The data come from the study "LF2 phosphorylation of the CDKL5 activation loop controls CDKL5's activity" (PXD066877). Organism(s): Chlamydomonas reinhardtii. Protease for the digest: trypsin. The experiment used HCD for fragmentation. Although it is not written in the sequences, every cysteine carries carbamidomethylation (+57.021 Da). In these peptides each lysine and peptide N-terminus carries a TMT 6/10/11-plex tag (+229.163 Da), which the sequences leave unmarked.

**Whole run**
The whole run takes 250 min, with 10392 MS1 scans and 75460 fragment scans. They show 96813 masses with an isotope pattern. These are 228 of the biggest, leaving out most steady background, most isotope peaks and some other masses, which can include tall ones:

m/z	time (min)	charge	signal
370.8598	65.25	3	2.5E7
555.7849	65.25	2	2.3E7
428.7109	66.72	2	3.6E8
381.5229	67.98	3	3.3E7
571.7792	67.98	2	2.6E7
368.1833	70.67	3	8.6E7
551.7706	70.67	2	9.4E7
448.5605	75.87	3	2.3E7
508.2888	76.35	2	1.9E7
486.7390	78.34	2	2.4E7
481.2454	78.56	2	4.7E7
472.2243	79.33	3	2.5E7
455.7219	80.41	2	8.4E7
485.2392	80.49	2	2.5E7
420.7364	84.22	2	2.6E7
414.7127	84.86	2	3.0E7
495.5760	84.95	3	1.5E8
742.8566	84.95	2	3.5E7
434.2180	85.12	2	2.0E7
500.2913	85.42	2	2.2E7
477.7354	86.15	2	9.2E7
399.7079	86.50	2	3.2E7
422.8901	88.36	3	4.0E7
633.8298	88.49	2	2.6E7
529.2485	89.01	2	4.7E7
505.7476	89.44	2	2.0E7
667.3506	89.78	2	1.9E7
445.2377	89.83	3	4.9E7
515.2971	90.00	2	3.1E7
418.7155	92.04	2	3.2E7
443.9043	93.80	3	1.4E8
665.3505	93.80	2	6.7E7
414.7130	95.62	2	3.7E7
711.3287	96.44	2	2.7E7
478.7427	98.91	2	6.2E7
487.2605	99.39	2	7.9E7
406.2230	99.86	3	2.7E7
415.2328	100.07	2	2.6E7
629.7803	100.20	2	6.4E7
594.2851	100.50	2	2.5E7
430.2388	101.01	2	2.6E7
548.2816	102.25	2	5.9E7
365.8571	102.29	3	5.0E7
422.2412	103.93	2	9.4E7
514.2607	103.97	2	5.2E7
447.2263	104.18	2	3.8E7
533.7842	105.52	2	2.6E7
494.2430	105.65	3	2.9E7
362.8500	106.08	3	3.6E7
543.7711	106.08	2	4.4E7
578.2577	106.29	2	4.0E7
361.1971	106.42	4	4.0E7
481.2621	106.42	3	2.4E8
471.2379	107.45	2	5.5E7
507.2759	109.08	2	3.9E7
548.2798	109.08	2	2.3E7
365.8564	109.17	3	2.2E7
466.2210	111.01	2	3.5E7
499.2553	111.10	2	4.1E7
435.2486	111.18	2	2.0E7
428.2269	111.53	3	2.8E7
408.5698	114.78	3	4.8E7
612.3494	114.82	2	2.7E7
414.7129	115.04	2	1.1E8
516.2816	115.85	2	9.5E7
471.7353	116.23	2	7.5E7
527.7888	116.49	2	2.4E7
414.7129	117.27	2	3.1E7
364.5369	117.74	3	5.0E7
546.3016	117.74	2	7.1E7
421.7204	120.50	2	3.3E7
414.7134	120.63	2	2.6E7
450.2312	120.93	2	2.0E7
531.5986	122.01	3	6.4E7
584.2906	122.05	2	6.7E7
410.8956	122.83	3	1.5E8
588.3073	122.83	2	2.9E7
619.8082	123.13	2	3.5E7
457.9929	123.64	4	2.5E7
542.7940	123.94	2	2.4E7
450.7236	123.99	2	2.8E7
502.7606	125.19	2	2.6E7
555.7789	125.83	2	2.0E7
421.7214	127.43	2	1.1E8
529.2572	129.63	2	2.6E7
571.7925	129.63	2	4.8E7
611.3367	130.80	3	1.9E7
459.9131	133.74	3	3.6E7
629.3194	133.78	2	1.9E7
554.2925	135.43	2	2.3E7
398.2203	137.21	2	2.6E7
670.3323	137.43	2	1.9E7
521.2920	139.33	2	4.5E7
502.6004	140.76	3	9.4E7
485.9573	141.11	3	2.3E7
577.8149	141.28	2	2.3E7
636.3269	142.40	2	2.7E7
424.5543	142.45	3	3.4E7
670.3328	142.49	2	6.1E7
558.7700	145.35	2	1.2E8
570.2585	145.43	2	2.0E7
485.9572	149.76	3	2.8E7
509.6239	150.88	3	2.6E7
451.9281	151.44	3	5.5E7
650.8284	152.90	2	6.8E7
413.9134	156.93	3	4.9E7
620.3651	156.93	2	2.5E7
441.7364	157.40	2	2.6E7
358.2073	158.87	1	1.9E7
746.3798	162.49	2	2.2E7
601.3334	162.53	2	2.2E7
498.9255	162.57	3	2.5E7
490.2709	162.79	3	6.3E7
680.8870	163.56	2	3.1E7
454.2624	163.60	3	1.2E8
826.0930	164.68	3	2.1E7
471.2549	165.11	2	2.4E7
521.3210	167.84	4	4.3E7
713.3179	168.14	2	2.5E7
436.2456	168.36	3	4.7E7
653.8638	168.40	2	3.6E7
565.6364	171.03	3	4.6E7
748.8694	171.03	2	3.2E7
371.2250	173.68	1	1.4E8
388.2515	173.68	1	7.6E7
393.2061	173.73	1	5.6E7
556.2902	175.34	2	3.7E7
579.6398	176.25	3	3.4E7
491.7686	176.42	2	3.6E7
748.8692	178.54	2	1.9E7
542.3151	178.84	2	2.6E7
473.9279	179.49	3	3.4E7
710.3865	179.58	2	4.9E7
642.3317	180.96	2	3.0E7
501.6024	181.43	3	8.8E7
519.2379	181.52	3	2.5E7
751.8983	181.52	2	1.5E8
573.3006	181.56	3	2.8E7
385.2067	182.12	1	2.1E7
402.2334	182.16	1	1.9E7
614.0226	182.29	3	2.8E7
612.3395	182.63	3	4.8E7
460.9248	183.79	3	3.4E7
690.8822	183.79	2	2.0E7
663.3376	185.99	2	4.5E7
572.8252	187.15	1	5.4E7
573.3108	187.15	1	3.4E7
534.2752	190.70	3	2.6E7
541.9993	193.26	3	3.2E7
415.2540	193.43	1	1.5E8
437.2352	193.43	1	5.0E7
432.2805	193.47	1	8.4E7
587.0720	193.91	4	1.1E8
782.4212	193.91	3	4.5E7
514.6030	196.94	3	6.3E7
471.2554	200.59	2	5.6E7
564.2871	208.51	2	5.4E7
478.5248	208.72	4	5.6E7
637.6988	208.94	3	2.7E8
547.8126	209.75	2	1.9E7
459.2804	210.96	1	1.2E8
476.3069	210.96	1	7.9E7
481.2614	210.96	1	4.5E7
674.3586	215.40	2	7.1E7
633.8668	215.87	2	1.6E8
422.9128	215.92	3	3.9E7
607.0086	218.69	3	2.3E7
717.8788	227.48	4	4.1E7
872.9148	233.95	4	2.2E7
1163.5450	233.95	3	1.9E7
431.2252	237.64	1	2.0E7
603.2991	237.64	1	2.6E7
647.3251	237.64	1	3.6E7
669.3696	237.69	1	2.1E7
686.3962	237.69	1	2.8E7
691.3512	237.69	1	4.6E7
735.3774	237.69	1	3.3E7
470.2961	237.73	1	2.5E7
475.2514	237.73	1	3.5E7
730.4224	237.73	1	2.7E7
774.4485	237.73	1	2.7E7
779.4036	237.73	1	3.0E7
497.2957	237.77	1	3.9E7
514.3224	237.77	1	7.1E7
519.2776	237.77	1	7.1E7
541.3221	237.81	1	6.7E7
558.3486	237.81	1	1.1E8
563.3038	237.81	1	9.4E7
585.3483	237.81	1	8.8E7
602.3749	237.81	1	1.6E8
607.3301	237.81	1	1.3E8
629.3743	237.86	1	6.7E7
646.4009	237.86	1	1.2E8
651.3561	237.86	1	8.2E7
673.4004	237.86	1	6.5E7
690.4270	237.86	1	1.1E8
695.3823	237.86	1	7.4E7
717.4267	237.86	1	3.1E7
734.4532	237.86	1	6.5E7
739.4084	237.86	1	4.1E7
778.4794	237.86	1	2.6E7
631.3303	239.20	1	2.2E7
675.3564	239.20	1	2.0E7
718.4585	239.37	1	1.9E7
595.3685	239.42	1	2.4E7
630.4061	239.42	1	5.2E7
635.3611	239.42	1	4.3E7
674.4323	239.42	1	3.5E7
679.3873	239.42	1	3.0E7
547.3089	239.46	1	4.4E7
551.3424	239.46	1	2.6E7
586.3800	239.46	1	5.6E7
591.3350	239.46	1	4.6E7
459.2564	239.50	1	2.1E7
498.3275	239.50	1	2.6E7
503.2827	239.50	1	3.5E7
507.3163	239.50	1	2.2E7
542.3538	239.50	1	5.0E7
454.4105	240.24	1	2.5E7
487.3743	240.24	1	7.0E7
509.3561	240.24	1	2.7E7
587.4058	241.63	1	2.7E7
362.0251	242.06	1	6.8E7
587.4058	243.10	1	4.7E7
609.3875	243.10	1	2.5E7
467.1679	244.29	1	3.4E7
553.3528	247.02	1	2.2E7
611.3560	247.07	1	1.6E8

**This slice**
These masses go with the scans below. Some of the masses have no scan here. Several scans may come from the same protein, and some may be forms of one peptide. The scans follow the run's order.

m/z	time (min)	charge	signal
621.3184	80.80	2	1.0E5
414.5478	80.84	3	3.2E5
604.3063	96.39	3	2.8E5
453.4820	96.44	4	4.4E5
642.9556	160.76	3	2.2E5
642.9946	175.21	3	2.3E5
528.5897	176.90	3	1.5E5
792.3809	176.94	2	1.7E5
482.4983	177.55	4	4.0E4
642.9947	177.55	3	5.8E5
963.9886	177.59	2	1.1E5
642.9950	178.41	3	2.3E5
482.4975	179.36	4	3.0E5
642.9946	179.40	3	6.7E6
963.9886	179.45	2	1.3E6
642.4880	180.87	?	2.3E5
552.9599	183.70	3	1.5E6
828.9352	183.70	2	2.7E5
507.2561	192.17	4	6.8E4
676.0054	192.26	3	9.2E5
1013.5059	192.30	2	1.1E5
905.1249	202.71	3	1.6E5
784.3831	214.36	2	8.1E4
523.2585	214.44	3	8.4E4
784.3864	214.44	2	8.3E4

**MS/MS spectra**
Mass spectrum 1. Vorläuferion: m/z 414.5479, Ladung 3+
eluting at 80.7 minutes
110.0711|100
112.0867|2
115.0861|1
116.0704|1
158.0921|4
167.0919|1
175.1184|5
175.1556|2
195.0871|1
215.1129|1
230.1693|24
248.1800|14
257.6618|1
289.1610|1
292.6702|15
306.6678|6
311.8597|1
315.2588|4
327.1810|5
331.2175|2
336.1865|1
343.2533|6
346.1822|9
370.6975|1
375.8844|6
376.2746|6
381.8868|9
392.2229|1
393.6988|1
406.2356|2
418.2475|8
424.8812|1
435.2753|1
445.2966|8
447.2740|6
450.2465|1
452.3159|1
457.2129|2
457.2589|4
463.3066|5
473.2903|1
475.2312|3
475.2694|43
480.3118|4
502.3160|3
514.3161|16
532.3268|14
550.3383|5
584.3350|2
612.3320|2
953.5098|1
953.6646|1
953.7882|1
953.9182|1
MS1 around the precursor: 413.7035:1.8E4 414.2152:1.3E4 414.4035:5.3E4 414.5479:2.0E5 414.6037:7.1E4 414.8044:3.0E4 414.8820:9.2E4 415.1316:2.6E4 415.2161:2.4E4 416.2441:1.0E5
Interpreted peaks: 376.2746 y1 +K | 463.3066 y2 +S | 331.2175 b1 +T | 418.2475 b2 +S | 475.2694 b3 +G | 612.3320 b4 +H | 306.6678 b4 2+ | 445.2966 y2-H2O | 532.3268 y3-H3PO4 | 457.2589 b3-H2O | 447.2740 a3 | 584.3350 a4 | 381.8868 prec-H3PO4 3+ | 167.0919 internal GH-CO | 195.0871 internal GH | 110.0711 immonium H | 230.1693 tag ion
Rank 1: TSGHS[+79.9663]SK, probability 0.85; or TSGHSS[+79.9663]K, probability 0.15
Protein: 1,3-beta-glucan synthase (CHLRE_13g574900v5, A0A2K3CZX6)

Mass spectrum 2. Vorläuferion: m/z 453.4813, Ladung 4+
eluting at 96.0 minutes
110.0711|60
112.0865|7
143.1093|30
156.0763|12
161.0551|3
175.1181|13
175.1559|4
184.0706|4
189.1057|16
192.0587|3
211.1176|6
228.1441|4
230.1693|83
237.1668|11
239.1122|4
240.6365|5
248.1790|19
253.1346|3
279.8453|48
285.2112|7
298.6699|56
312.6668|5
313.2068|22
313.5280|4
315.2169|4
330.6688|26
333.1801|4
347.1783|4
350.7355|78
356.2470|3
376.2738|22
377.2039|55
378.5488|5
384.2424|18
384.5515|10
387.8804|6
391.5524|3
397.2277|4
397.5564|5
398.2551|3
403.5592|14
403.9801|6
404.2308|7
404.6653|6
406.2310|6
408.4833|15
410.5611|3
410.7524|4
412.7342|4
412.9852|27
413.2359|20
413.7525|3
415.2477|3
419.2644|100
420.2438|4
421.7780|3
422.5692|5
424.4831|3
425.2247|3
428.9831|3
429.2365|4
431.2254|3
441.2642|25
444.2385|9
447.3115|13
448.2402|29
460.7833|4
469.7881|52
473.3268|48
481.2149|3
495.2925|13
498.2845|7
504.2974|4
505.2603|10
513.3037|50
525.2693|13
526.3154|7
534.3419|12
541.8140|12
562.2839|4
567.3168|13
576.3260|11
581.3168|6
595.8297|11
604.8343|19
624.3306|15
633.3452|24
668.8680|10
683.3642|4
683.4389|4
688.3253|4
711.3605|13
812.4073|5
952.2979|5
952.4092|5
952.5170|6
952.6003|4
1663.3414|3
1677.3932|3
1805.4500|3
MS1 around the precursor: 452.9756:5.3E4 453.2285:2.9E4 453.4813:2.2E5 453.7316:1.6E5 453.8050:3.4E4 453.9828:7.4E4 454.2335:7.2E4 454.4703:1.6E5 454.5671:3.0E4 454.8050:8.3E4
Interpreted peaks: 376.2738 y1 +K | 473.3268 y2 +P | 237.1668 y2 2+ | 315.2169 y3 2+ +R | 350.7355 y4 2+ +A | 419.2644 y5 2+ +H | 279.8453 y5 3+ | 469.7881 y6 2+ +T | 313.5280 y6 3+ | 513.3037 y7 2+ +S | 541.8140 y8 2+ +G | 377.2039 b1 +M[+15.9949] | 448.2402 b2 +A | 505.2603 b3 +G | 562.2839 b4 +G | 683.4389 y4-NH3 | 410.7524 y5-NH3 2+ | 460.7833 y6-H2O 2+ | 504.2974 y7-H2O 2+ | 576.3260 y9-H3PO4 2+ | 604.8343 y10-H3PO4 2+ | 633.3452 y11-H3PO4 2+ | 668.8680 y12-H3PO4 2+ | 384.2424 b2-CH4SO | 441.2642 b3-CH4SO | 498.2845 b4-CH4SO | 688.3253 b6-H3PO4 | 420.2438 a2 | 428.9831 prec-H3PO4 4+ | 211.1176 internal TH-CO | 228.1441 internal AR | 239.1122 internal TH | 110.0711 immonium H | 112.0865 immonium R-NH3 | 230.1693 tag ion | 429.2365 prec-H3PO4 4+ M+1
Rank 1: M[+15.9949]AGGS[+79.9663]GSTHARPK, probability 0.95
Protein: 1,3-beta-glucan synthase (CHLRE_13g574900v5, A0A2K3CZX6)

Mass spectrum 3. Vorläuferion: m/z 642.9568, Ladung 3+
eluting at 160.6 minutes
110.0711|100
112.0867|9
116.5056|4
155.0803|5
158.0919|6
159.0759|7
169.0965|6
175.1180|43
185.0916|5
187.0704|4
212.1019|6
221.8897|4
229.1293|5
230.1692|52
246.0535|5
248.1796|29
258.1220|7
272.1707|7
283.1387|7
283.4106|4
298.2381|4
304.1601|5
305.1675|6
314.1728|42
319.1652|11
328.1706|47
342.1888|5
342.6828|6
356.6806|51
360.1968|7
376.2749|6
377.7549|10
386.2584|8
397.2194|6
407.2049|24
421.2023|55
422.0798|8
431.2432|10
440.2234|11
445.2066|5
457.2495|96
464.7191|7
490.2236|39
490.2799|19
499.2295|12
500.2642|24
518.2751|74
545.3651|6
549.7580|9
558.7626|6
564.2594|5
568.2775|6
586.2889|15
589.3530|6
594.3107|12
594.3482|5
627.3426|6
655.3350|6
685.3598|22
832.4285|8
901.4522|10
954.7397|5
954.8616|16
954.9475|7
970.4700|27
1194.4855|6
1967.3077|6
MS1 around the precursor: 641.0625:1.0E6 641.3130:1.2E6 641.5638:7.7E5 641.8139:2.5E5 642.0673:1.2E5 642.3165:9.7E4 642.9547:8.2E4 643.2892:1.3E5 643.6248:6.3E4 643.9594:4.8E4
Interpreted peaks: 175.1180 y1 +R | 360.1968 y4 +GGA | 457.2495 y5 +P | 229.1293 y5 2+ | 586.2889 y6 +E | 685.3598 y7 +V | 832.4285 y8 +F | 431.2432 b2 +NS | 518.2751 b3 +S | 655.3350 b4 +H | 328.1706 b4 2+ | 356.6806 b5 2+ +G | 421.2023 b6 2+ +E | 464.7191 b7 2+ +S | 158.0919 y1-NH3 | 342.1888 y4-H2O | 440.2234 y5-NH3 | 568.2775 y6-H2O | 901.4522 y9-H3PO4 | 500.2642 b3-H2O | 319.1652 b4-H2O 2+ | 499.2295 b8-H3PO4 2+ | 490.2799 a3 | 627.3426 a4 | 155.0803 internal PG | 159.0759 internal GE-CO | 187.0704 internal GE | 212.1019 internal PGG | 283.1387 internal PGGA | 110.0711 immonium H | 112.0867 immonium R-NH3 | 230.1692 tag ion
Rank 1: NSSHGESS[+79.9663]FVEPGGAR, probability 0.95
Protein: 1,3-beta-glucan synthase (CHLRE_13g574900v5, A0A2K3CZX6)

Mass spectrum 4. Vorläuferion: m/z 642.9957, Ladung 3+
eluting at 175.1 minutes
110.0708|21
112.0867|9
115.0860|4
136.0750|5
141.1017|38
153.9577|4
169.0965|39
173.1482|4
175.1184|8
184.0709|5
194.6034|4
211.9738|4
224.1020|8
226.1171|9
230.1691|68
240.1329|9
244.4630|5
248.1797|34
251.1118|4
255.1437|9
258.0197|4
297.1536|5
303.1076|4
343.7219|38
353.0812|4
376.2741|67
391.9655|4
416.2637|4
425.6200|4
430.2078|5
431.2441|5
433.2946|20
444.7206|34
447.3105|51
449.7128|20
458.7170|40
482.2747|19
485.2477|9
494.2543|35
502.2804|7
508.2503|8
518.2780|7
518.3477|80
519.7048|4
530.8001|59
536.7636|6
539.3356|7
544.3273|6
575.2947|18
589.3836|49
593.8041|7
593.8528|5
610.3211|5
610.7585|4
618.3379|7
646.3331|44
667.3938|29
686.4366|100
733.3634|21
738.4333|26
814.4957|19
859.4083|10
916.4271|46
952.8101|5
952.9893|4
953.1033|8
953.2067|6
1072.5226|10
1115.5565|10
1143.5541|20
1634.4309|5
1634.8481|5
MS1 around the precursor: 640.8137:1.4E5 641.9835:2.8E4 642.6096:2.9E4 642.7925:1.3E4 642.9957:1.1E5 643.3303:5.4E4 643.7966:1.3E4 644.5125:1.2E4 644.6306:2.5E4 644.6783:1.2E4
Interpreted peaks: 376.2741 y1 +K | 447.3105 y2 +A | 518.3477 y3 +A | 589.3836 y4 +A | 686.4366 y5 +P | 343.7219 y5 2+ | 814.4957 y7 +GA | 431.2441 b2 +NS | 518.2780 b3 +S | 575.2947 b4 +G | 646.3331 b5 +A | 733.3634 b6 +S | 859.4083 b8-H3PO4 | 916.4271 b9-H3PO4 | 1072.5226 b11-H3PO4 | 1143.5541 b12-H3PO4 | 618.3379 a5 | 141.1017 internal AP-CO | 169.0965 internal AP | 226.1171 internal GAP | 240.1329 internal APA | 297.1536 internal GAPA | 230.1691 tag ion
Rank 1: NSSGASGS[+79.9663]GVGAPAAAK, probability 0.95
Protein: 1,3-beta-glucan synthase (CHLRE_13g574900v5, A0A2K3CZX6)

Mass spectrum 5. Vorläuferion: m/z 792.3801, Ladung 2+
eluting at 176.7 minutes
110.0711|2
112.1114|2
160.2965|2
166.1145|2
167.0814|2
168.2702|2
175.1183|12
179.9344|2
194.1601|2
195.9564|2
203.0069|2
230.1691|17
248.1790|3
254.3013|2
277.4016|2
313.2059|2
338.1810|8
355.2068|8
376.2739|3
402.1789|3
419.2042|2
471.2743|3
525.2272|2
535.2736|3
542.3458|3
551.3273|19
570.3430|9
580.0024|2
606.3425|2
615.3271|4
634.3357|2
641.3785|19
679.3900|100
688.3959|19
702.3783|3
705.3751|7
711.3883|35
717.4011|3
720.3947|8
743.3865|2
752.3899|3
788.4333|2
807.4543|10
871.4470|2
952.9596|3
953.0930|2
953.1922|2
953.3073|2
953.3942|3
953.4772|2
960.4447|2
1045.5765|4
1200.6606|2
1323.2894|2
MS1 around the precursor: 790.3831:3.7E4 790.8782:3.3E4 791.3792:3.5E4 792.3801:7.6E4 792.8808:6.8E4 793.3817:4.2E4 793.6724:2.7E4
Interpreted peaks: 175.1183 y1 +R | 419.2042 y3 +PM[+15.9949] | 615.3271 y5 +PV | 535.2736 b3 +M[+15.9949]AS | 634.3357 b4 +V | 705.3751 b5 +A | 355.2068 y3-CH4SO | 402.1789 y3-NH3 | 551.3273 y5-CH4SO | 471.2743 b3-CH4SO | 570.3430 b4-CH4SO | 641.3785 b5-CH4SO | 871.4470 b7-H3PO4 | 606.3425 a4 | 743.3865 prec-H3PO4 2+ | 230.1691 tag ion
Rank 1: M[+15.9949]ASVAPS[+79.9663]PVPM[+15.9949]R, probability 0.90
Protein: 1,3-beta-glucan synthase (CHLRE_13g574900v5, A0A2K3CZX6)

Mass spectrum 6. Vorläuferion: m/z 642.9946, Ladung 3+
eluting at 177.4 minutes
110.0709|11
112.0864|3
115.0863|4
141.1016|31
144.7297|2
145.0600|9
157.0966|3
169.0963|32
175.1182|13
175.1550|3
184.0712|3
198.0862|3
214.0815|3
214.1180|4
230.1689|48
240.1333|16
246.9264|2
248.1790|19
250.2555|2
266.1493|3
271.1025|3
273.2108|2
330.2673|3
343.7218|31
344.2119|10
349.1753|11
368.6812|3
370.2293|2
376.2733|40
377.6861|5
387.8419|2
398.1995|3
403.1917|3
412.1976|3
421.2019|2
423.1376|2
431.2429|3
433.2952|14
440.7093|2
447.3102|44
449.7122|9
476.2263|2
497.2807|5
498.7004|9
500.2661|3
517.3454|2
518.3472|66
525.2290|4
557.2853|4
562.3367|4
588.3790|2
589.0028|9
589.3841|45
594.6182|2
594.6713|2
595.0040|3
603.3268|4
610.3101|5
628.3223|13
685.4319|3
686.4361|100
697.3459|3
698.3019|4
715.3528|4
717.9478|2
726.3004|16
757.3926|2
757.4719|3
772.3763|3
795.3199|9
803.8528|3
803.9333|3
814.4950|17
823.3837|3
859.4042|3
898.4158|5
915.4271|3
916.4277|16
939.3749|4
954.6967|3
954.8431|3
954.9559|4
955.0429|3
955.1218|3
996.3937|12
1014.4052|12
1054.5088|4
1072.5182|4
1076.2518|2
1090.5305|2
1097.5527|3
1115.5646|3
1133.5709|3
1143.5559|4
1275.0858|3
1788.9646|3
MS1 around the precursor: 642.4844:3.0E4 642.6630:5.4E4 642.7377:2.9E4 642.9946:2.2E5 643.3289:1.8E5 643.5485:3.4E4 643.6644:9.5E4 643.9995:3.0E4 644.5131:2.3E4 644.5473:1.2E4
Same precursor as scan 4, but 2 min later. A modification may sit on another residue here, which would move the fragments between the two sites. The peaks in common include scan 4's b2, y1, y2, y3, y4, y5, y5 2+ and y7.
Interpreted peaks: 376.2733 y1 +K | 447.3102 y2 +A | 518.3472 y3 +A | 589.3841 y4 +A | 686.4361 y5 +P | 343.7218 y5 2+ | 757.4719 y6 +A | 814.4950 y7 +G | 344.2119 b1 +N | 431.2429 b2 +S | 726.3004 b5 +S[+79.9663]GA | 1014.4052 b9 | 500.2661 b3-H3PO4 | 557.2853 b4-H3PO4 | 628.3223 b5-H3PO4 | 715.3528 b6-H3PO4 | 795.3199 b6-H2O | 772.3763 b7-H3PO4 | 859.4042 b8-H3PO4 | 939.3749 b8-H2O | 916.4277 b9-H3PO4 | 996.3937 b9-H2O | 1072.5182 b11-H3PO4 | 1143.5559 b12-H3PO4 | 698.3019 a5 | 141.1016 internal AP-CO | 145.0600 internal SG | 157.0966 internal GV | 169.0963 internal AP | 214.1180 internal GVG | 240.1333 internal APA | 230.1689 tag ion
Rank 1: NSS[+79.9663]GASGSGVGAPAAAK, probability 0.95
Protein: 1,3-beta-glucan synthase (CHLRE_13g574900v5, A0A2K3CZX6)

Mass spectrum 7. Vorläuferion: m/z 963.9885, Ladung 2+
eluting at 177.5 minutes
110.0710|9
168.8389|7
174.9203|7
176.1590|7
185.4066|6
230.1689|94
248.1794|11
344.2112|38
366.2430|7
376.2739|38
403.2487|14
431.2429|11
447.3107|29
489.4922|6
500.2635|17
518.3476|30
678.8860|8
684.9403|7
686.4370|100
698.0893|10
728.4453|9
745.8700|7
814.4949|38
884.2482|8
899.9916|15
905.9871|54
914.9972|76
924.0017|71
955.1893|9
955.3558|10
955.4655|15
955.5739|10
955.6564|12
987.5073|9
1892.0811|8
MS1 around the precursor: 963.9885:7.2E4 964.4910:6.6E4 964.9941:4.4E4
The same neutral mass as scan 6, in a different charge state and at about the same time. The peaks in common include scan 6's b1, b2, y1, y2, y3, y5 and y7.
Interpreted peaks: 376.2739 y1 +K | 447.3107 y2 +A | 518.3476 y3 +A | 686.4370 y5 +PA | 814.4949 y7 +GA | 344.2112 b1 +N | 431.2429 b2 +S | 500.2635 b3-H3PO4 | 403.2487 a2 | 914.9972 prec-H3PO4 2+ | 955.4655 prec-NH3 2+ | 230.1689 tag ion
Rank 1: NSS[+79.9663]GASGSGVGAPAAAK, probability 0.60; or NSSGAS[+79.9663]GSGVGAPAAAK, probability 0.30; or NSSGASGS[+79.9663]GVGAPAAAK, probability 0.05
Protein: 1,3-beta-glucan synthase (CHLRE_13g574900v5, A0A2K3CZX6)

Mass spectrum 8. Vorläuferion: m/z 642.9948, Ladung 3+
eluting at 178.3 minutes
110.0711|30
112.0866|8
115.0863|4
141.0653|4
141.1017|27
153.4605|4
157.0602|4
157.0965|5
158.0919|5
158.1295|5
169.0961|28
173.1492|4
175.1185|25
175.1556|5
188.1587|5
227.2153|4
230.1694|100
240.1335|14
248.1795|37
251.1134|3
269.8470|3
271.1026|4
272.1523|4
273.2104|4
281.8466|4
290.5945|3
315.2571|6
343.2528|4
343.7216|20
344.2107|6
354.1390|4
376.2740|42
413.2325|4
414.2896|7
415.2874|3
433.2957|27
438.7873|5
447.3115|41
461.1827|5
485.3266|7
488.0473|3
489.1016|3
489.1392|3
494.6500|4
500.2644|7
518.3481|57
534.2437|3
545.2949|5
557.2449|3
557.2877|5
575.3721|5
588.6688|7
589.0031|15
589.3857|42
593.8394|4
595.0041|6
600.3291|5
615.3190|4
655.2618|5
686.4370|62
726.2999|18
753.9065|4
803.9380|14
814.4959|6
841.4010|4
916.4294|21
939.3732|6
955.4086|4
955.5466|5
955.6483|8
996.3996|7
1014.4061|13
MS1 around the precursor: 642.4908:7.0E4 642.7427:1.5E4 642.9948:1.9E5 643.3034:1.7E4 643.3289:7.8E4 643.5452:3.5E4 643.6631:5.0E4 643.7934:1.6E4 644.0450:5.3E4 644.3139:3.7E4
The same precursor as scan 6. A modification may sit on another residue here, which would move the fragments between the two sites. Shared peaks include that scan's b9, y1, y2, y3, y4, y5, y5 2+ and y7.
Interpreted peaks: 376.2740 y1 +K | 447.3115 y2 +A | 518.3481 y3 +A | 589.3857 y4 +A | 686.4370 y5 +P | 343.7216 y5 2+ | 814.4959 y7 +GA | 344.2107 b1 +N | 655.2618 b4 +S[+79.9663]SG | 726.2999 b5 +A | 1014.4061 b9 | 413.2325 b2-H3PO4 | 500.2644 b3-H3PO4 | 557.2877 b4-H3PO4 | 939.3732 b8-H2O | 916.4294 b9-H3PO4 | 996.3996 b9-H2O | 141.1017 internal AP-CO | 157.0965 internal GV | 169.0961 internal AP | 240.1335 internal APA | 230.1694 tag ion
Rank 1: NS[+79.9663]SGASGSGVGAPAAAK, probability 0.70; or NSS[+79.9663]GASGSGVGAPAAAK, probability 0.30
Protein: 1,3-beta-glucan synthase (CHLRE_13g574900v5, A0A2K3CZX6)

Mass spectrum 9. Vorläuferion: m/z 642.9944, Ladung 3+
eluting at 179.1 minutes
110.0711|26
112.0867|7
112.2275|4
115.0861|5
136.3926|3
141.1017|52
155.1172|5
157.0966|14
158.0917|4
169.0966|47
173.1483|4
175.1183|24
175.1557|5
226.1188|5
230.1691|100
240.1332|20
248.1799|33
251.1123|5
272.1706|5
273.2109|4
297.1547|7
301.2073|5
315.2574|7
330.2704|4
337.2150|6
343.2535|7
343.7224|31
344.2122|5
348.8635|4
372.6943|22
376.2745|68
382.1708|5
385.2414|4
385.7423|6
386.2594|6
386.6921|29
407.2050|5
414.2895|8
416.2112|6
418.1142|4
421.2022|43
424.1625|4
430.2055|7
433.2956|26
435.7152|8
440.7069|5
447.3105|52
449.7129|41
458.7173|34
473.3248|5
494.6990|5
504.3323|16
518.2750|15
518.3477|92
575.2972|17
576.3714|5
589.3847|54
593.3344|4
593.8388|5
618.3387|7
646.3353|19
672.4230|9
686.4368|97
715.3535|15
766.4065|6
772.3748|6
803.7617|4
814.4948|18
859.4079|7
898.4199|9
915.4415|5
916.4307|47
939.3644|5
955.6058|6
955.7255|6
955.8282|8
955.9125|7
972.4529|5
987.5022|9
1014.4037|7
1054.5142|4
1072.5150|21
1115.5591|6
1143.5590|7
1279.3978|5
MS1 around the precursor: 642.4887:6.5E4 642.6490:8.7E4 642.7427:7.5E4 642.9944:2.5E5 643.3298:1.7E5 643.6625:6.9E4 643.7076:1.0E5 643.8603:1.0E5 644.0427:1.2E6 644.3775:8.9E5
The same precursor as scan 6, but 2 min later. A modification may sit on another residue here, which would move the fragments between the two sites. Shared peaks include that scan's b9, y1, y2, y3, y4, y5, y5 2+ and y7.
Interpreted peaks: 376.2745 y1 +K | 447.3105 y2 +A | 518.3477 y3 +A | 589.3847 y4 +A | 686.4368 y5 +P | 343.7224 y5 2+ | 814.4948 y7 +GA | 344.2122 b1 +N | 518.2750 b3 +SS | 575.2972 b4 +G | 646.3353 b5 +A | 1014.4037 b9 | 715.3535 b6-H3PO4 | 772.3748 b7-H3PO4 | 859.4079 b8-H3PO4 | 939.3644 b8-H2O | 916.4307 b9-H3PO4 | 1072.5150 b11-H3PO4 | 1143.5590 b12-H3PO4 | 618.3387 a5 | 141.1017 internal AP-CO | 157.0966 internal GV | 169.0966 internal AP | 226.1188 internal GAP | 240.1332 internal APA | 297.1547 internal GAPA | 230.1691 tag ion
Rank 1: NSSGAS[+79.9663]GSGVGAPAAAK, probability 0.98
Protein: 1,3-beta-glucan synthase (CHLRE_13g574900v5, A0A2K3CZX6)

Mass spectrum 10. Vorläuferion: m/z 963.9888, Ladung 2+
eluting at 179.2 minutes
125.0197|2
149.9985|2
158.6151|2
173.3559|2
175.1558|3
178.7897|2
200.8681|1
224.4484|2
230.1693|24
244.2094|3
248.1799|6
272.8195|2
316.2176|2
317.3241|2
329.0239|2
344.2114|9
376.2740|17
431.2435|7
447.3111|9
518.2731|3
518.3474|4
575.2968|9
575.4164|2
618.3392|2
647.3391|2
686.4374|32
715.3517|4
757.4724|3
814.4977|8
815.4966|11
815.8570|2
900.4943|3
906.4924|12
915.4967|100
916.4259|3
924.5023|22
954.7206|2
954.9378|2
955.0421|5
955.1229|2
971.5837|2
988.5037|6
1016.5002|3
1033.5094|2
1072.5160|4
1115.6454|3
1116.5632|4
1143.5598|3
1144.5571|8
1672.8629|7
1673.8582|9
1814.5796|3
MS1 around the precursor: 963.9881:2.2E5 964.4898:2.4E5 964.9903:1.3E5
Same neutral mass as scan 6, at another charge, but 2 min later. A modification may sit on another residue here, which would move the fragments between the two sites. Shared peaks include scan 6's b1, b2, y1, y2, y3, y5, y6 and y7.
Interpreted peaks: 376.2740 y1 +K | 447.3111 y2 +A | 518.3474 y3 +A | 686.4374 y5 +PA | 757.4724 y6 +A | 814.4977 y7 +G | 344.2114 b1 +N | 431.2435 b2 +S | 518.2731 b3 +S | 575.2968 b4 +G | 715.3517 b6-H3PO4 | 916.4259 b9-H3PO4 | 1072.5160 b11-H3PO4 | 1143.5598 b12-H3PO4 | 316.2176 a1 | 230.1693 tag ion
Rank 1: NSSGAS[+79.9663]GSGVGAPAAAK, probability 0.60; or NSSGASGS[+79.9663]GVGAPAAAK, probability 0.35
Protein: 1,3-beta-glucan synthase (CHLRE_13g574900v5, A0A2K3CZX6)

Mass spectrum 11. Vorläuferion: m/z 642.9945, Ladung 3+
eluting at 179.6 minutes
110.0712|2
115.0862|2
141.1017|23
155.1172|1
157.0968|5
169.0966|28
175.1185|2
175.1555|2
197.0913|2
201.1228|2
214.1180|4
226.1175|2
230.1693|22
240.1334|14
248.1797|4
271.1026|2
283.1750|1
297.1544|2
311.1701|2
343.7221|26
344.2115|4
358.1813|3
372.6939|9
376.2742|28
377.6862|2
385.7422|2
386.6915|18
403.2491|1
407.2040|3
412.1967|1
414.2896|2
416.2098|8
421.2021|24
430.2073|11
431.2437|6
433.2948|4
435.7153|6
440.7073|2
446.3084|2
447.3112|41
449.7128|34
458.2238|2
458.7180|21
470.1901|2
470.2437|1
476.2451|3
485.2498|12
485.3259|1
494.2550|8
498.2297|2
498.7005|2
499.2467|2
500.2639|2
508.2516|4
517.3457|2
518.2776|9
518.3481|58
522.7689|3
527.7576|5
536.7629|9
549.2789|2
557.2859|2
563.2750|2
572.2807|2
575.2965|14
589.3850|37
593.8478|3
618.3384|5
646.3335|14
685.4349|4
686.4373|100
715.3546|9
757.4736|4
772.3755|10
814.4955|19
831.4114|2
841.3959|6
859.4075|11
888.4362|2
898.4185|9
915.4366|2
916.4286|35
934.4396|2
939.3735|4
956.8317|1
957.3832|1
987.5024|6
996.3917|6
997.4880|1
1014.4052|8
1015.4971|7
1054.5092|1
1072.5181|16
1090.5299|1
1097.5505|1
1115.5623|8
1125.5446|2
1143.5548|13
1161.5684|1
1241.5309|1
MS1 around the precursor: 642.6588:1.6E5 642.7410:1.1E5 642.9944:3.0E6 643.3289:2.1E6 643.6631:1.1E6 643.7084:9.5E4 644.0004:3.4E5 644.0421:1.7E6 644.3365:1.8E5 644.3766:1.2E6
Same precursor as scan 6, but 2 min later. A modification may sit on another residue here, which would move the fragments between the two sites. Recurring here: scan 6's y1, y2, y3, y4, y5, y5 2+, y6 and y7.
Interpreted peaks: 376.2742 y1 +K | 447.3112 y2 +A | 518.3481 y3 +A | 589.3850 y4 +A | 686.4373 y5 +P | 343.7221 y5 2+ | 757.4736 y6 +A | 814.4955 y7 +G | 344.2115 b1 +N | 431.2437 b2 +S | 518.2776 b3 +S | 575.2965 b4 +G | 646.3335 b5 +A | 957.3832 b8 +S[+79.9663]GS | 1014.4052 b9 +G | 1241.5309 b12 +VGA | 500.2639 b3-H2O | 557.2859 b4-H2O | 715.3546 b6-H3PO4 | 772.3755 b7-H3PO4 | 859.4075 b8-H3PO4 | 939.3735 b8-H2O | 916.4286 b9-H3PO4 | 996.3917 b9-H2O | 1015.4971 b10-H3PO4 | 1072.5181 b11-H3PO4 | 1143.5548 b12-H3PO4 | 403.2491 a2 | 618.3384 a5 | 141.1017 internal AP-CO | 157.0968 internal GV | 169.0966 internal AP | 214.1180 internal GVG | 226.1175 internal GAP | 240.1334 internal APA | 297.1544 internal GAPA | 311.1701 internal APAA | 230.1693 tag ion
Rank 1: NSSGAS[+79.9663]GSGVGAPAAAK, probability 0.99
Protein: 1,3-beta-glucan synthase (CHLRE_13g574900v5, A0A2K3CZX6)

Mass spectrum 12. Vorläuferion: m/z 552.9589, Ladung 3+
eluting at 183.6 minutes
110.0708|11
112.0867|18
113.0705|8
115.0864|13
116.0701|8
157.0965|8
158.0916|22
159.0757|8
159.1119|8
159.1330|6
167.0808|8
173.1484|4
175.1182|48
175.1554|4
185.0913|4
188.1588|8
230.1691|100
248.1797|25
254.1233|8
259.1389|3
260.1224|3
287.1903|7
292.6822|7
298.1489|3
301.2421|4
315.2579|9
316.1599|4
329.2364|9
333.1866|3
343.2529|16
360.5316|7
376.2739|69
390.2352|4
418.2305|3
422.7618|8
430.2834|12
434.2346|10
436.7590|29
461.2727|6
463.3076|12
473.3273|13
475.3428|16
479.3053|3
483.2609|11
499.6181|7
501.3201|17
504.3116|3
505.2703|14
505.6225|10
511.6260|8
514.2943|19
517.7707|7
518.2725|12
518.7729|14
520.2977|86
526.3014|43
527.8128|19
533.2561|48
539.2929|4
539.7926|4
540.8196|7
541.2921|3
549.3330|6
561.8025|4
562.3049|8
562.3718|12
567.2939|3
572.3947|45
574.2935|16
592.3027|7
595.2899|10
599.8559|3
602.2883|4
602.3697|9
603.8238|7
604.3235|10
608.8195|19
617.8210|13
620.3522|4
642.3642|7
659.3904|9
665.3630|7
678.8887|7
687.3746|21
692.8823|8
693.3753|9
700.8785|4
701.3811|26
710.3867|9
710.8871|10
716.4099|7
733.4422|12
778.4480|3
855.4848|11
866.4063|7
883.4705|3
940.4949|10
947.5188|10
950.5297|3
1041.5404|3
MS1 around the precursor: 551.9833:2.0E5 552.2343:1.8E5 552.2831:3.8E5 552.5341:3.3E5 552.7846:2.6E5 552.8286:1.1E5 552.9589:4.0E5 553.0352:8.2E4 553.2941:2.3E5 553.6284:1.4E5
Interpreted peaks: 175.1182 y1 +R | 333.1866 y3 +GT | 434.2346 y4 +T | 505.2703 y5 +A | 343.2529 b1 +L | 430.2834 b2 +S | 501.3201 b3 +A | 602.3697 b4 +T | 659.3904 b5 +G | 716.4099 b6 +G | 436.7590 b7 2+ +R | 158.0916 y1-NH3 | 259.1389 y2-NH3 | 316.1599 y3-NH3 | 574.2935 y6-H3PO4 | 687.3746 y7-H3PO4 | 608.8195 y13-H3PO4 2+ | 855.4848 b7-NH3 | 527.8128 b9-H3PO4 2+ | 642.3642 b12-H3PO4 2+ | 692.8823 b13-H3PO4 2+ | 315.2579 a1 | 473.3273 a3 | 520.2977 prec-H3PO4 3+ | 260.1224 internal SAT | 112.0867 immonium R-NH3 | 230.1691 tag ion
Rank 1: LSATGGRLS[+79.9663]ATGTR, probability 0.99
Protein: 1,3-beta-glucan synthase (CHLRE_13g574900v5, A0A2K3CZX6)

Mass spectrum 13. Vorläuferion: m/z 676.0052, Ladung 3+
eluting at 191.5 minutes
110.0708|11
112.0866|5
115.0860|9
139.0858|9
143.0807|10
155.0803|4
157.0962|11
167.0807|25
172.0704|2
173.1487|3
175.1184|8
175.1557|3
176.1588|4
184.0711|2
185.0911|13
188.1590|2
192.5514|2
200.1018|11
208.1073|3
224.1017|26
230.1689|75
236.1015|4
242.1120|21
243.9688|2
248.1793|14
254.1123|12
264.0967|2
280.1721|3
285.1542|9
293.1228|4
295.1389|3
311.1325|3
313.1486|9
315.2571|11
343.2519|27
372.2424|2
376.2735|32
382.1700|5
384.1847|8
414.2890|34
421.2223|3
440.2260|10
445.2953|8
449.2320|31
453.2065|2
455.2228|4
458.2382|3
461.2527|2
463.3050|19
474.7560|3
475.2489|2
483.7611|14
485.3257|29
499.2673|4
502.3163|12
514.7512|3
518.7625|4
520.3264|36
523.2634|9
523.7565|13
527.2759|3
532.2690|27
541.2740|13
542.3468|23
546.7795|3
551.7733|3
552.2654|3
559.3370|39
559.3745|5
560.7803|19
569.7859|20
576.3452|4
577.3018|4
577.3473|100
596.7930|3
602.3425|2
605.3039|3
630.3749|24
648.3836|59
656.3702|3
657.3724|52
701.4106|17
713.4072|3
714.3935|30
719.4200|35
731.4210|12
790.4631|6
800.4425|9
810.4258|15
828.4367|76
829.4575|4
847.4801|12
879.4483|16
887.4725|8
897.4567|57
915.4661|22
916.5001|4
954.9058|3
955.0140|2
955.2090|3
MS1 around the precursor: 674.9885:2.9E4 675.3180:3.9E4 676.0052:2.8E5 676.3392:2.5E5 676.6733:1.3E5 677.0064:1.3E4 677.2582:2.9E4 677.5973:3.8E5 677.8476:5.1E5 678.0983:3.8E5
Interpreted peaks: 376.2735 y1 +K | 463.3050 y2 +S | 520.3264 y3 +G | 577.3473 y4 +G | 648.3836 y5 +A | 719.4200 y6 +A | 790.4631 y7 +A | 847.4801 y8 +G | 343.2519 b1 +I | 414.2890 b2 +A | 485.3257 b3 +A | 542.3468 b4 +G | 657.3724 b5 +D | 714.3935 b6 +G | 828.4367 b7 +N | 915.4661 b8 +S | 445.2953 y2-H2O | 502.3163 y3-H2O | 559.3370 y4-H2O | 280.1721 y4-H2O 2+ | 630.3749 y5-H2O | 701.4106 y6-H2O | 916.5001 y9-H3PO4 | 810.4258 b7-H2O | 897.4567 b8-H2O | 315.2571 a1 | 800.4425 a7 | 887.4725 a8 | 115.0860 internal AA-CO | 143.0807 internal AA | 157.0962 internal SP-CO | 167.0807 internal SP-H2O | 172.0704 internal GN | 185.0911 internal SP | 200.1018 internal AAG | 230.1689 tag ion
Rank 1: IAAGDGNSPS[+79.9663]GAAAGGSK, probability 0.80; or IAAGDGNS[+79.9663]PSGAAAGGSK, probability 0.15
Protein: 1,3-beta-glucan synthase (CHLRE_13g574900v5, A0A2K3CZX6)

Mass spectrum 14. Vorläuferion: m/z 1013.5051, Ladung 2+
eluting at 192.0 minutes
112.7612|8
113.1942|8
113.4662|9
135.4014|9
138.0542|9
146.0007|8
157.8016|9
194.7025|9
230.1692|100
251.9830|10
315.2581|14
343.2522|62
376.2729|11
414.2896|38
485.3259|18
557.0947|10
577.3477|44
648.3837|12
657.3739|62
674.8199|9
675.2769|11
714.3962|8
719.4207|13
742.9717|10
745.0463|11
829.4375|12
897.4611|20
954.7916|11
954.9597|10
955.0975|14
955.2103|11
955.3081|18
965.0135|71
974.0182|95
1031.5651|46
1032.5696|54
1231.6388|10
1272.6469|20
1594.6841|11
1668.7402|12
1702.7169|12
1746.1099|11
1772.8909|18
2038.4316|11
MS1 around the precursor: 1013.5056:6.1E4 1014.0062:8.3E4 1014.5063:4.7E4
Interpreted peaks: 376.2729 y1 +K | 577.3477 y4 +GGS | 648.3837 y5 +A | 719.4207 y6 +A | 1031.5651 y10 | 343.2522 b1 +I | 414.2896 b2 +A | 485.3259 b3 +A | 657.3739 b5 +GD | 714.3962 b6 +G | 1594.6841 y16-H2O | 897.4611 b8-H3PO4 | 315.2581 a1 | 230.1692 tag ion | 1032.5696 y10 M+1
Rank 1: IAAGDGNS[+79.9663]PSGAAAGGSK, probability 0.99
Protein: 1,3-beta-glucan synthase (CHLRE_13g574900v5, A0A2K3CZX6)

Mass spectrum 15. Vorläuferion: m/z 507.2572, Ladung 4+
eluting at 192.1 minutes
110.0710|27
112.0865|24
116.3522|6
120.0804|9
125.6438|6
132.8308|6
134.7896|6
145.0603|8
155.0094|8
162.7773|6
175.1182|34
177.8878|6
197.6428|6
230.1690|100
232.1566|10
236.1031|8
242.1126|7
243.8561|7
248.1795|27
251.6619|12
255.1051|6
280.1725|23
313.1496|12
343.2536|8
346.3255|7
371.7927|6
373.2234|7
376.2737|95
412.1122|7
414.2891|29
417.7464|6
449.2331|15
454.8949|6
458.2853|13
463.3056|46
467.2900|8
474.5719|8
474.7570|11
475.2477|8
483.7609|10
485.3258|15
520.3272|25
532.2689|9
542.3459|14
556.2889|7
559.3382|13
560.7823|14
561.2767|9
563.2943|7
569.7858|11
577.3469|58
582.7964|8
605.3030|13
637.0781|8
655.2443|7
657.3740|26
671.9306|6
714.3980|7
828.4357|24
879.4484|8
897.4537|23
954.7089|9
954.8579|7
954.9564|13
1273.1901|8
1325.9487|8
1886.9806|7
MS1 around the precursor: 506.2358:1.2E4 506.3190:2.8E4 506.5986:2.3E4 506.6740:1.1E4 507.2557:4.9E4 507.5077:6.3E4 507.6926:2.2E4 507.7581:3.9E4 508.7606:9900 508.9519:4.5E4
Same neutral mass as scan 14, at another charge and at about the same time. Recurring here: that scan's b1, b2, b3, b5, b6, y1 and y4.
Interpreted peaks: 376.2737 y1 +K | 463.3056 y2 +S | 232.1566 y2 2+ | 520.3272 y3 +G | 577.3469 y4 +G | 343.2536 b1 +I | 414.2891 b2 +A | 485.3258 b3 +A | 542.3459 b4 +G | 657.3740 b5 +D | 714.3980 b6 +G | 828.4357 b7 +N | 251.6619 y3-H2O 2+ | 559.3382 y4-H2O | 280.1725 y4-H2O 2+ | 897.4537 b8-H3PO4 | 145.0603 internal SG | 242.1126 internal PSG | 313.1496 internal PSGA | 230.1690 tag ion
Rank 1: IAAGDGNS[+79.9663]PSGAAAGGSK, probability 0.95
Protein: 1,3-beta-glucan synthase (CHLRE_13g574900v5, A0A2K3CZX6)

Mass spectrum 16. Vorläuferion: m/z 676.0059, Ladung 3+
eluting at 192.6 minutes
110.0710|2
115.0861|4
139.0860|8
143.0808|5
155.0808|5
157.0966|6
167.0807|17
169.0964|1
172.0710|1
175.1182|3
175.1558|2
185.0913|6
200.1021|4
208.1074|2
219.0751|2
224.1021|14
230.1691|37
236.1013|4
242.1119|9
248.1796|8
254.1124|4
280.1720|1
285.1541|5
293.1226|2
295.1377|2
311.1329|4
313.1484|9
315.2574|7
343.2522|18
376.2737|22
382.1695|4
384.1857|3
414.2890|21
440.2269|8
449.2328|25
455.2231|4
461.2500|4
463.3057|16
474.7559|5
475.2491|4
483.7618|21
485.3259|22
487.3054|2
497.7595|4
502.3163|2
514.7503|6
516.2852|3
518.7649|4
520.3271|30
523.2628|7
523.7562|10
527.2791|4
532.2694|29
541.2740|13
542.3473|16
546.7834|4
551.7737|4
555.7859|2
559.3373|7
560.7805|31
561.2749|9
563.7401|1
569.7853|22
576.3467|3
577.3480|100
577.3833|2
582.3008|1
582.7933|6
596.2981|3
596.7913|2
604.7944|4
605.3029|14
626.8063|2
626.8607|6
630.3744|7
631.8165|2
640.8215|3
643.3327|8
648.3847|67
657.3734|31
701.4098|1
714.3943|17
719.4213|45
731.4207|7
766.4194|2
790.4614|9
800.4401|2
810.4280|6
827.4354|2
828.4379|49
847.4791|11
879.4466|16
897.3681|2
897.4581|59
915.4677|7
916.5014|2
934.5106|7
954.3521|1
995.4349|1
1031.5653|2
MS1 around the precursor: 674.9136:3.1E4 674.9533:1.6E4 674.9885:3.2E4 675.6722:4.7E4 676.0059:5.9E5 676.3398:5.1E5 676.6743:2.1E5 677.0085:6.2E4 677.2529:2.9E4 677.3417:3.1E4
Same neutral mass as scan 14, in a different charge state. The peaks in common include scan 14's b3, b5, b6, y1, y4, y5, y6 and y10.
Interpreted peaks: 376.2737 y1 +K | 463.3057 y2 +S | 520.3271 y3 +G | 577.3480 y4 +G | 648.3847 y5 +A | 719.4213 y6 +A | 790.4614 y7 +A | 847.4791 y8 +G | 934.5106 y9 +S | 1031.5653 y10 +P | 516.2852 y10 2+ | 343.2522 b1 +I | 414.2890 b2 +A | 485.3259 b3 +A | 542.3473 b4 +G | 657.3734 b5 +D | 714.3943 b6 +G | 828.4379 b7 +N | 995.4349 b8 +S[+79.9663] | 502.3163 y3-H2O | 559.3373 y4-H2O | 280.1720 y4-H2O 2+ | 630.3744 y5-H2O | 701.4098 y6-H2O | 916.5014 y9-H2O | 810.4280 b7-H2O | 897.4581 b8-H3PO4 | 315.2574 a1 | 800.4401 a7 | 115.0861 internal AA-CO | 143.0808 internal AA | 157.0966 internal PS-CO | 167.0807 internal PS-H2O | 172.0710 internal GN | 185.0913 internal PS | 200.1021 internal AAG | 224.1021 internal PSG-H2O | 242.1119 internal PSG | 313.1484 internal PSGA | 384.1857 internal PSGAA | 455.2231 internal PSGAAA | 230.1691 tag ion
Rank 1: IAAGDGNS[+79.9663]PSGAAAGGSK, probability 0.99
Protein: 1,3-beta-glucan synthase (CHLRE_13g574900v5, A0A2K3CZX6)

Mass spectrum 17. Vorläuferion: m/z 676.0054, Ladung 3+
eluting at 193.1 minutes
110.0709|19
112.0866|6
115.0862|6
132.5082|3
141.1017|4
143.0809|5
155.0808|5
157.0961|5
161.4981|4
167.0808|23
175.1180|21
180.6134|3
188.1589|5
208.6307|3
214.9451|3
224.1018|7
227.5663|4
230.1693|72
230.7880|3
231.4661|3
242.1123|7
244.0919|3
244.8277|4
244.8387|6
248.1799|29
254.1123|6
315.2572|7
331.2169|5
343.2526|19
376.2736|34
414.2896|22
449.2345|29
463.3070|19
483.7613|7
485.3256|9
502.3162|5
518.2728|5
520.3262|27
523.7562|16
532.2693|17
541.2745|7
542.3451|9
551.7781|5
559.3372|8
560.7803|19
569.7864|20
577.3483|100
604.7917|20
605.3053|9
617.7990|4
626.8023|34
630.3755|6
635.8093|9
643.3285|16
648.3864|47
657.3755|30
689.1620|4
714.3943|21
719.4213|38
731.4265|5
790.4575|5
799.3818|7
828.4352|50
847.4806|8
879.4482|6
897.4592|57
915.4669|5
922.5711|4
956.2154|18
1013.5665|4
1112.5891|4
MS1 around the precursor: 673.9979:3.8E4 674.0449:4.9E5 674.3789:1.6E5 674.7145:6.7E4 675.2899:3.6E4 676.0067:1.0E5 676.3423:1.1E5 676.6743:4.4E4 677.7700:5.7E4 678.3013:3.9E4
The same neutral mass as scan 14, in a different charge state. Recurring here: that scan's b2, b3, b5, b6, y1, y4, y5 and y6.
Interpreted peaks: 376.2736 y1 +K | 463.3070 y2 +S | 520.3262 y3 +G | 577.3483 y4 +G | 648.3864 y5 +A | 719.4213 y6 +A | 790.4575 y7 +A | 847.4806 y8 +G | 343.2526 b1 +I | 414.2896 b2 +A | 485.3256 b3 +A | 542.3451 b4 +G | 657.3755 b5 +D | 714.3943 b6 +G | 828.4352 b7 +N | 502.3162 y3-H2O | 559.3372 y4-H2O | 630.3755 y5-H2O | 897.4592 b8-H3PO4 | 315.2572 a1 | 115.0862 internal AA-CO | 143.0809 internal AA | 224.1018 internal PSG-H2O | 242.1123 internal PSG | 244.0919 internal AGD | 230.1693 tag ion
Rank 1: IAAGDGNS[+79.9663]PSGAAAGGSK, probability 0.70; or IAAGDGNSPS[+79.9663]GAAAGGSK, probability 0.30
Protein: 1,3-beta-glucan synthase (CHLRE_13g574900v5, A0A2K3CZX6)

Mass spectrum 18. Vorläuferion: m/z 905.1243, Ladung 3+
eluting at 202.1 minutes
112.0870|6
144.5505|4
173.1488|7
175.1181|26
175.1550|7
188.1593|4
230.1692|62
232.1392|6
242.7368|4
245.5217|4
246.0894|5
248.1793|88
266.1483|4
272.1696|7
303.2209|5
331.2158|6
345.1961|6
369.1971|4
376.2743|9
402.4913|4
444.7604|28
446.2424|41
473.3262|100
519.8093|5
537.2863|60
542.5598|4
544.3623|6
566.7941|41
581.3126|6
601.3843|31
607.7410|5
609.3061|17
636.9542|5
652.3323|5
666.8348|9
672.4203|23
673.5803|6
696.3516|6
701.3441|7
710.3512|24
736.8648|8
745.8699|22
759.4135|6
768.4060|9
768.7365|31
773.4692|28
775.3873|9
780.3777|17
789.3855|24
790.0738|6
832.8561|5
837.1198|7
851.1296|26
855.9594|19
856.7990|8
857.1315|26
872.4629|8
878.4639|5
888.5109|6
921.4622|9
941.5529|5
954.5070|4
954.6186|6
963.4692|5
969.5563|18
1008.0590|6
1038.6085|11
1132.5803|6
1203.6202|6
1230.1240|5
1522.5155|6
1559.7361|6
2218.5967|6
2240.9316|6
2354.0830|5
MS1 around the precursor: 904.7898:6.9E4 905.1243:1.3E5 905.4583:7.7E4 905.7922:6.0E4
Interpreted peaks: 376.2743 y1 +K | 473.3262 y2 +P | 544.3623 y3 +A | 601.3843 y4 +G | 672.4203 y5 +A | 773.4692 y6 +T | 345.1961 b1 +D | 888.5109 b4 +AKD | 444.7604 b4 2+ | 1132.5803 b6 +ED | 566.7941 b6 2+ | 1203.6202 b7 +A | 666.8348 b8 2+ +E | 710.3512 b9 2+ +S | 745.8699 b10 2+ +A | 789.3855 b11 2+ +S | 941.5529 y8-H3PO4 | 1038.6085 y9-H3PO4 | 519.8093 y9-H3PO4 2+ | 701.3441 b9-H2O 2+ | 736.8648 b10-H2O 2+ | 780.3777 b11-H2O 2+ | 872.4629 prec-H3PO4 3+ | 230.1692 tag ion
Rank 1: DAKDEDAESASPS[+79.9663]VTAGAPK, probability 0.95
Protein: 1,3-beta-glucan synthase (CHLRE_13g574900v5, A0A2K3CZX6)

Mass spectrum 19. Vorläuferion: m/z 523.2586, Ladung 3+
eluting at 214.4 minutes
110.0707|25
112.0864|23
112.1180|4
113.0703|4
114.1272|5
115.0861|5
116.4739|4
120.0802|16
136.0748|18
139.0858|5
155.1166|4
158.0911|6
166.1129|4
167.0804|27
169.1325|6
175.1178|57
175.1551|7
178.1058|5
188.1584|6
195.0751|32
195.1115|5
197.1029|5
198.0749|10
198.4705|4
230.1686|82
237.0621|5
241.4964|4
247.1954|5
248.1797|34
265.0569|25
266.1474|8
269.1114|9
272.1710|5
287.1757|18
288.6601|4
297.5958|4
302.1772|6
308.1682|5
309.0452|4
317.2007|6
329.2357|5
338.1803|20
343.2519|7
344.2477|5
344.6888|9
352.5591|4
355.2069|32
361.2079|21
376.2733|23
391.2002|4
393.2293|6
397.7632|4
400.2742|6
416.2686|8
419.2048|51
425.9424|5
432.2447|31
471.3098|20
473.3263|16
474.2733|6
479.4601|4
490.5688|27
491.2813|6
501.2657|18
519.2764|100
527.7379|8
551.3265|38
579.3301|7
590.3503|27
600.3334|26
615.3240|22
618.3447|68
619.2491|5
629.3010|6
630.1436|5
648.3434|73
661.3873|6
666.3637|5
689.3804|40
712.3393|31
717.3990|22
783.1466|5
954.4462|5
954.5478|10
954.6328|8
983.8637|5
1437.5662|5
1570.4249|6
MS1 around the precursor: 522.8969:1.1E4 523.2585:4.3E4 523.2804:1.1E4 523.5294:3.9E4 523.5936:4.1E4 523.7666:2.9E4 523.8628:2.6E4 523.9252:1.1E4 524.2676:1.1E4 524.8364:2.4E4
Compared with scan 5, the neutral mass is about 15.99 Da lighter. Shared peaks include that scan's y1, y3 and y5. Moved by the same mass: scan 5's b3 to 519.2764, b4 to 618.3447, b5 to 689.3804.
Interpreted peaks: 175.1178 y1 +R | 419.2048 y3 +PM[+15.9949] | 615.3240 y5 +PV | 308.1682 y5 2+ | 361.2079 b1 +M | 432.2447 b2 +A | 519.2764 b3 +S | 618.3447 b4 +V | 689.3804 b5 +A | 158.0911 y1-NH3 | 355.2069 y3-CH4SO | 551.3265 y5-CH4SO | 391.2002 y7-H3PO4 2+ | 501.2657 b3-H2O | 600.3334 b4-H2O | 491.2813 a3 | 590.3503 a4 | 661.3873 a5 | 112.0864 immonium R-NH3 | 230.1686 tag ion
Rank 1: MASVAPS[+79.9663]PVPM[+15.9949]R, probability 0.99
Protein: 1,3-beta-glucan synthase (CHLRE_13g574900v5, A0A2K3CZX6)

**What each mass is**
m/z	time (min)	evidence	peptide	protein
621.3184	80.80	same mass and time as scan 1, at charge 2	TSGHS[+79.9663]SK (site uncertain)	1,3-beta-glucan synthase (A0A2K3CZX6)
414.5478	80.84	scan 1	TSGHS[+79.9663]SK (site uncertain)	1,3-beta-glucan synthase (A0A2K3CZX6)
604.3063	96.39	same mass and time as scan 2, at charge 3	M[+15.9949]AGGS[+79.9663]GSTHARPK	1,3-beta-glucan synthase (A0A2K3CZX6)
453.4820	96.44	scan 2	M[+15.9949]AGGS[+79.9663]GSTHARPK	1,3-beta-glucan synthase (A0A2K3CZX6)
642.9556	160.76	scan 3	NSSHGESS[+79.9663]FVEPGGAR	1,3-beta-glucan synthase (A0A2K3CZX6)
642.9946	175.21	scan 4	NSSGASGS[+79.9663]GVGAPAAAK	1,3-beta-glucan synthase (A0A2K3CZX6)
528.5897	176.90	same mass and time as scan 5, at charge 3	M[+15.9949]ASVAPS[+79.9663]PVPM[+15.9949]R	1,3-beta-glucan synthase (A0A2K3CZX6)
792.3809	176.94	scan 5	M[+15.9949]ASVAPS[+79.9663]PVPM[+15.9949]R	1,3-beta-glucan synthase (A0A2K3CZX6)
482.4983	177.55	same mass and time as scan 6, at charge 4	NSS[+79.9663]GASGSGVGAPAAAK	1,3-beta-glucan synthase (A0A2K3CZX6)
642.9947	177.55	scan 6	NSS[+79.9663]GASGSGVGAPAAAK	1,3-beta-glucan synthase (A0A2K3CZX6)
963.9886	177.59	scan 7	NSS[+79.9663]GASGSGVGAPAAAK (site uncertain)	1,3-beta-glucan synthase (A0A2K3CZX6)
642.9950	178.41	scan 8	NS[+79.9663]SGASGSGVGAPAAAK (site uncertain)	1,3-beta-glucan synthase (A0A2K3CZX6)
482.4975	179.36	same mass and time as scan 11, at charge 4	NSSGAS[+79.9663]GSGVGAPAAAK	1,3-beta-glucan synthase (A0A2K3CZX6)
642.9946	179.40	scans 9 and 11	NSSGAS[+79.9663]GSGVGAPAAAK	1,3-beta-glucan synthase (A0A2K3CZX6)
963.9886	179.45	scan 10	NSSGAS[+79.9663]GSGVGAPAAAK (site uncertain)	1,3-beta-glucan synthase (A0A2K3CZX6)
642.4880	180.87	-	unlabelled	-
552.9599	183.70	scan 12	LSATGGRLS[+79.9663]ATGTR	1,3-beta-glucan synthase (A0A2K3CZX6)
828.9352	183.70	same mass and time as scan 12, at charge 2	LSATGGRLS[+79.9663]ATGTR	1,3-beta-glucan synthase (A0A2K3CZX6)
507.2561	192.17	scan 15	IAAGDGNS[+79.9663]PSGAAAGGSK	1,3-beta-glucan synthase (A0A2K3CZX6)
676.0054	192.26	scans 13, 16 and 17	IAAGDGNS[+79.9663]PSGAAAGGSK	1,3-beta-glucan synthase (A0A2K3CZX6)
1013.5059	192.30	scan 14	IAAGDGNS[+79.9663]PSGAAAGGSK	1,3-beta-glucan synthase (A0A2K3CZX6)
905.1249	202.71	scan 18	DAKDEDAESASPS[+79.9663]VTAGAPK	1,3-beta-glucan synthase (A0A2K3CZX6)
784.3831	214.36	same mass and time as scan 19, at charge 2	MASVAPS[+79.9663]PVPM[+15.9949]R	1,3-beta-glucan synthase (A0A2K3CZX6)
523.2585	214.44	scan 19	MASVAPS[+79.9663]PVPM[+15.9949]R	1,3-beta-glucan synthase (A0A2K3CZX6)
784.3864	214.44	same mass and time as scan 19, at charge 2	MASVAPS[+79.9663]PVPM[+15.9949]R	1,3-beta-glucan synthase (A0A2K3CZX6)

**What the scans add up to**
- Scans 1, 2, 3, 4, 5, 6, 7, 8, 9, 10, 11, 12, 13, 14, 15, 16, 17, 18 and 19: 8 peptides of 1,3-beta-glucan synthase (CHLRE_13g574900v5, A0A2K3CZX6). These scans cover residues 1568-1579, 1596-1612, 1672-1685, 2029-2048, 2053-2077, 2167-2179 and 2238-2253 of its 3592 residues.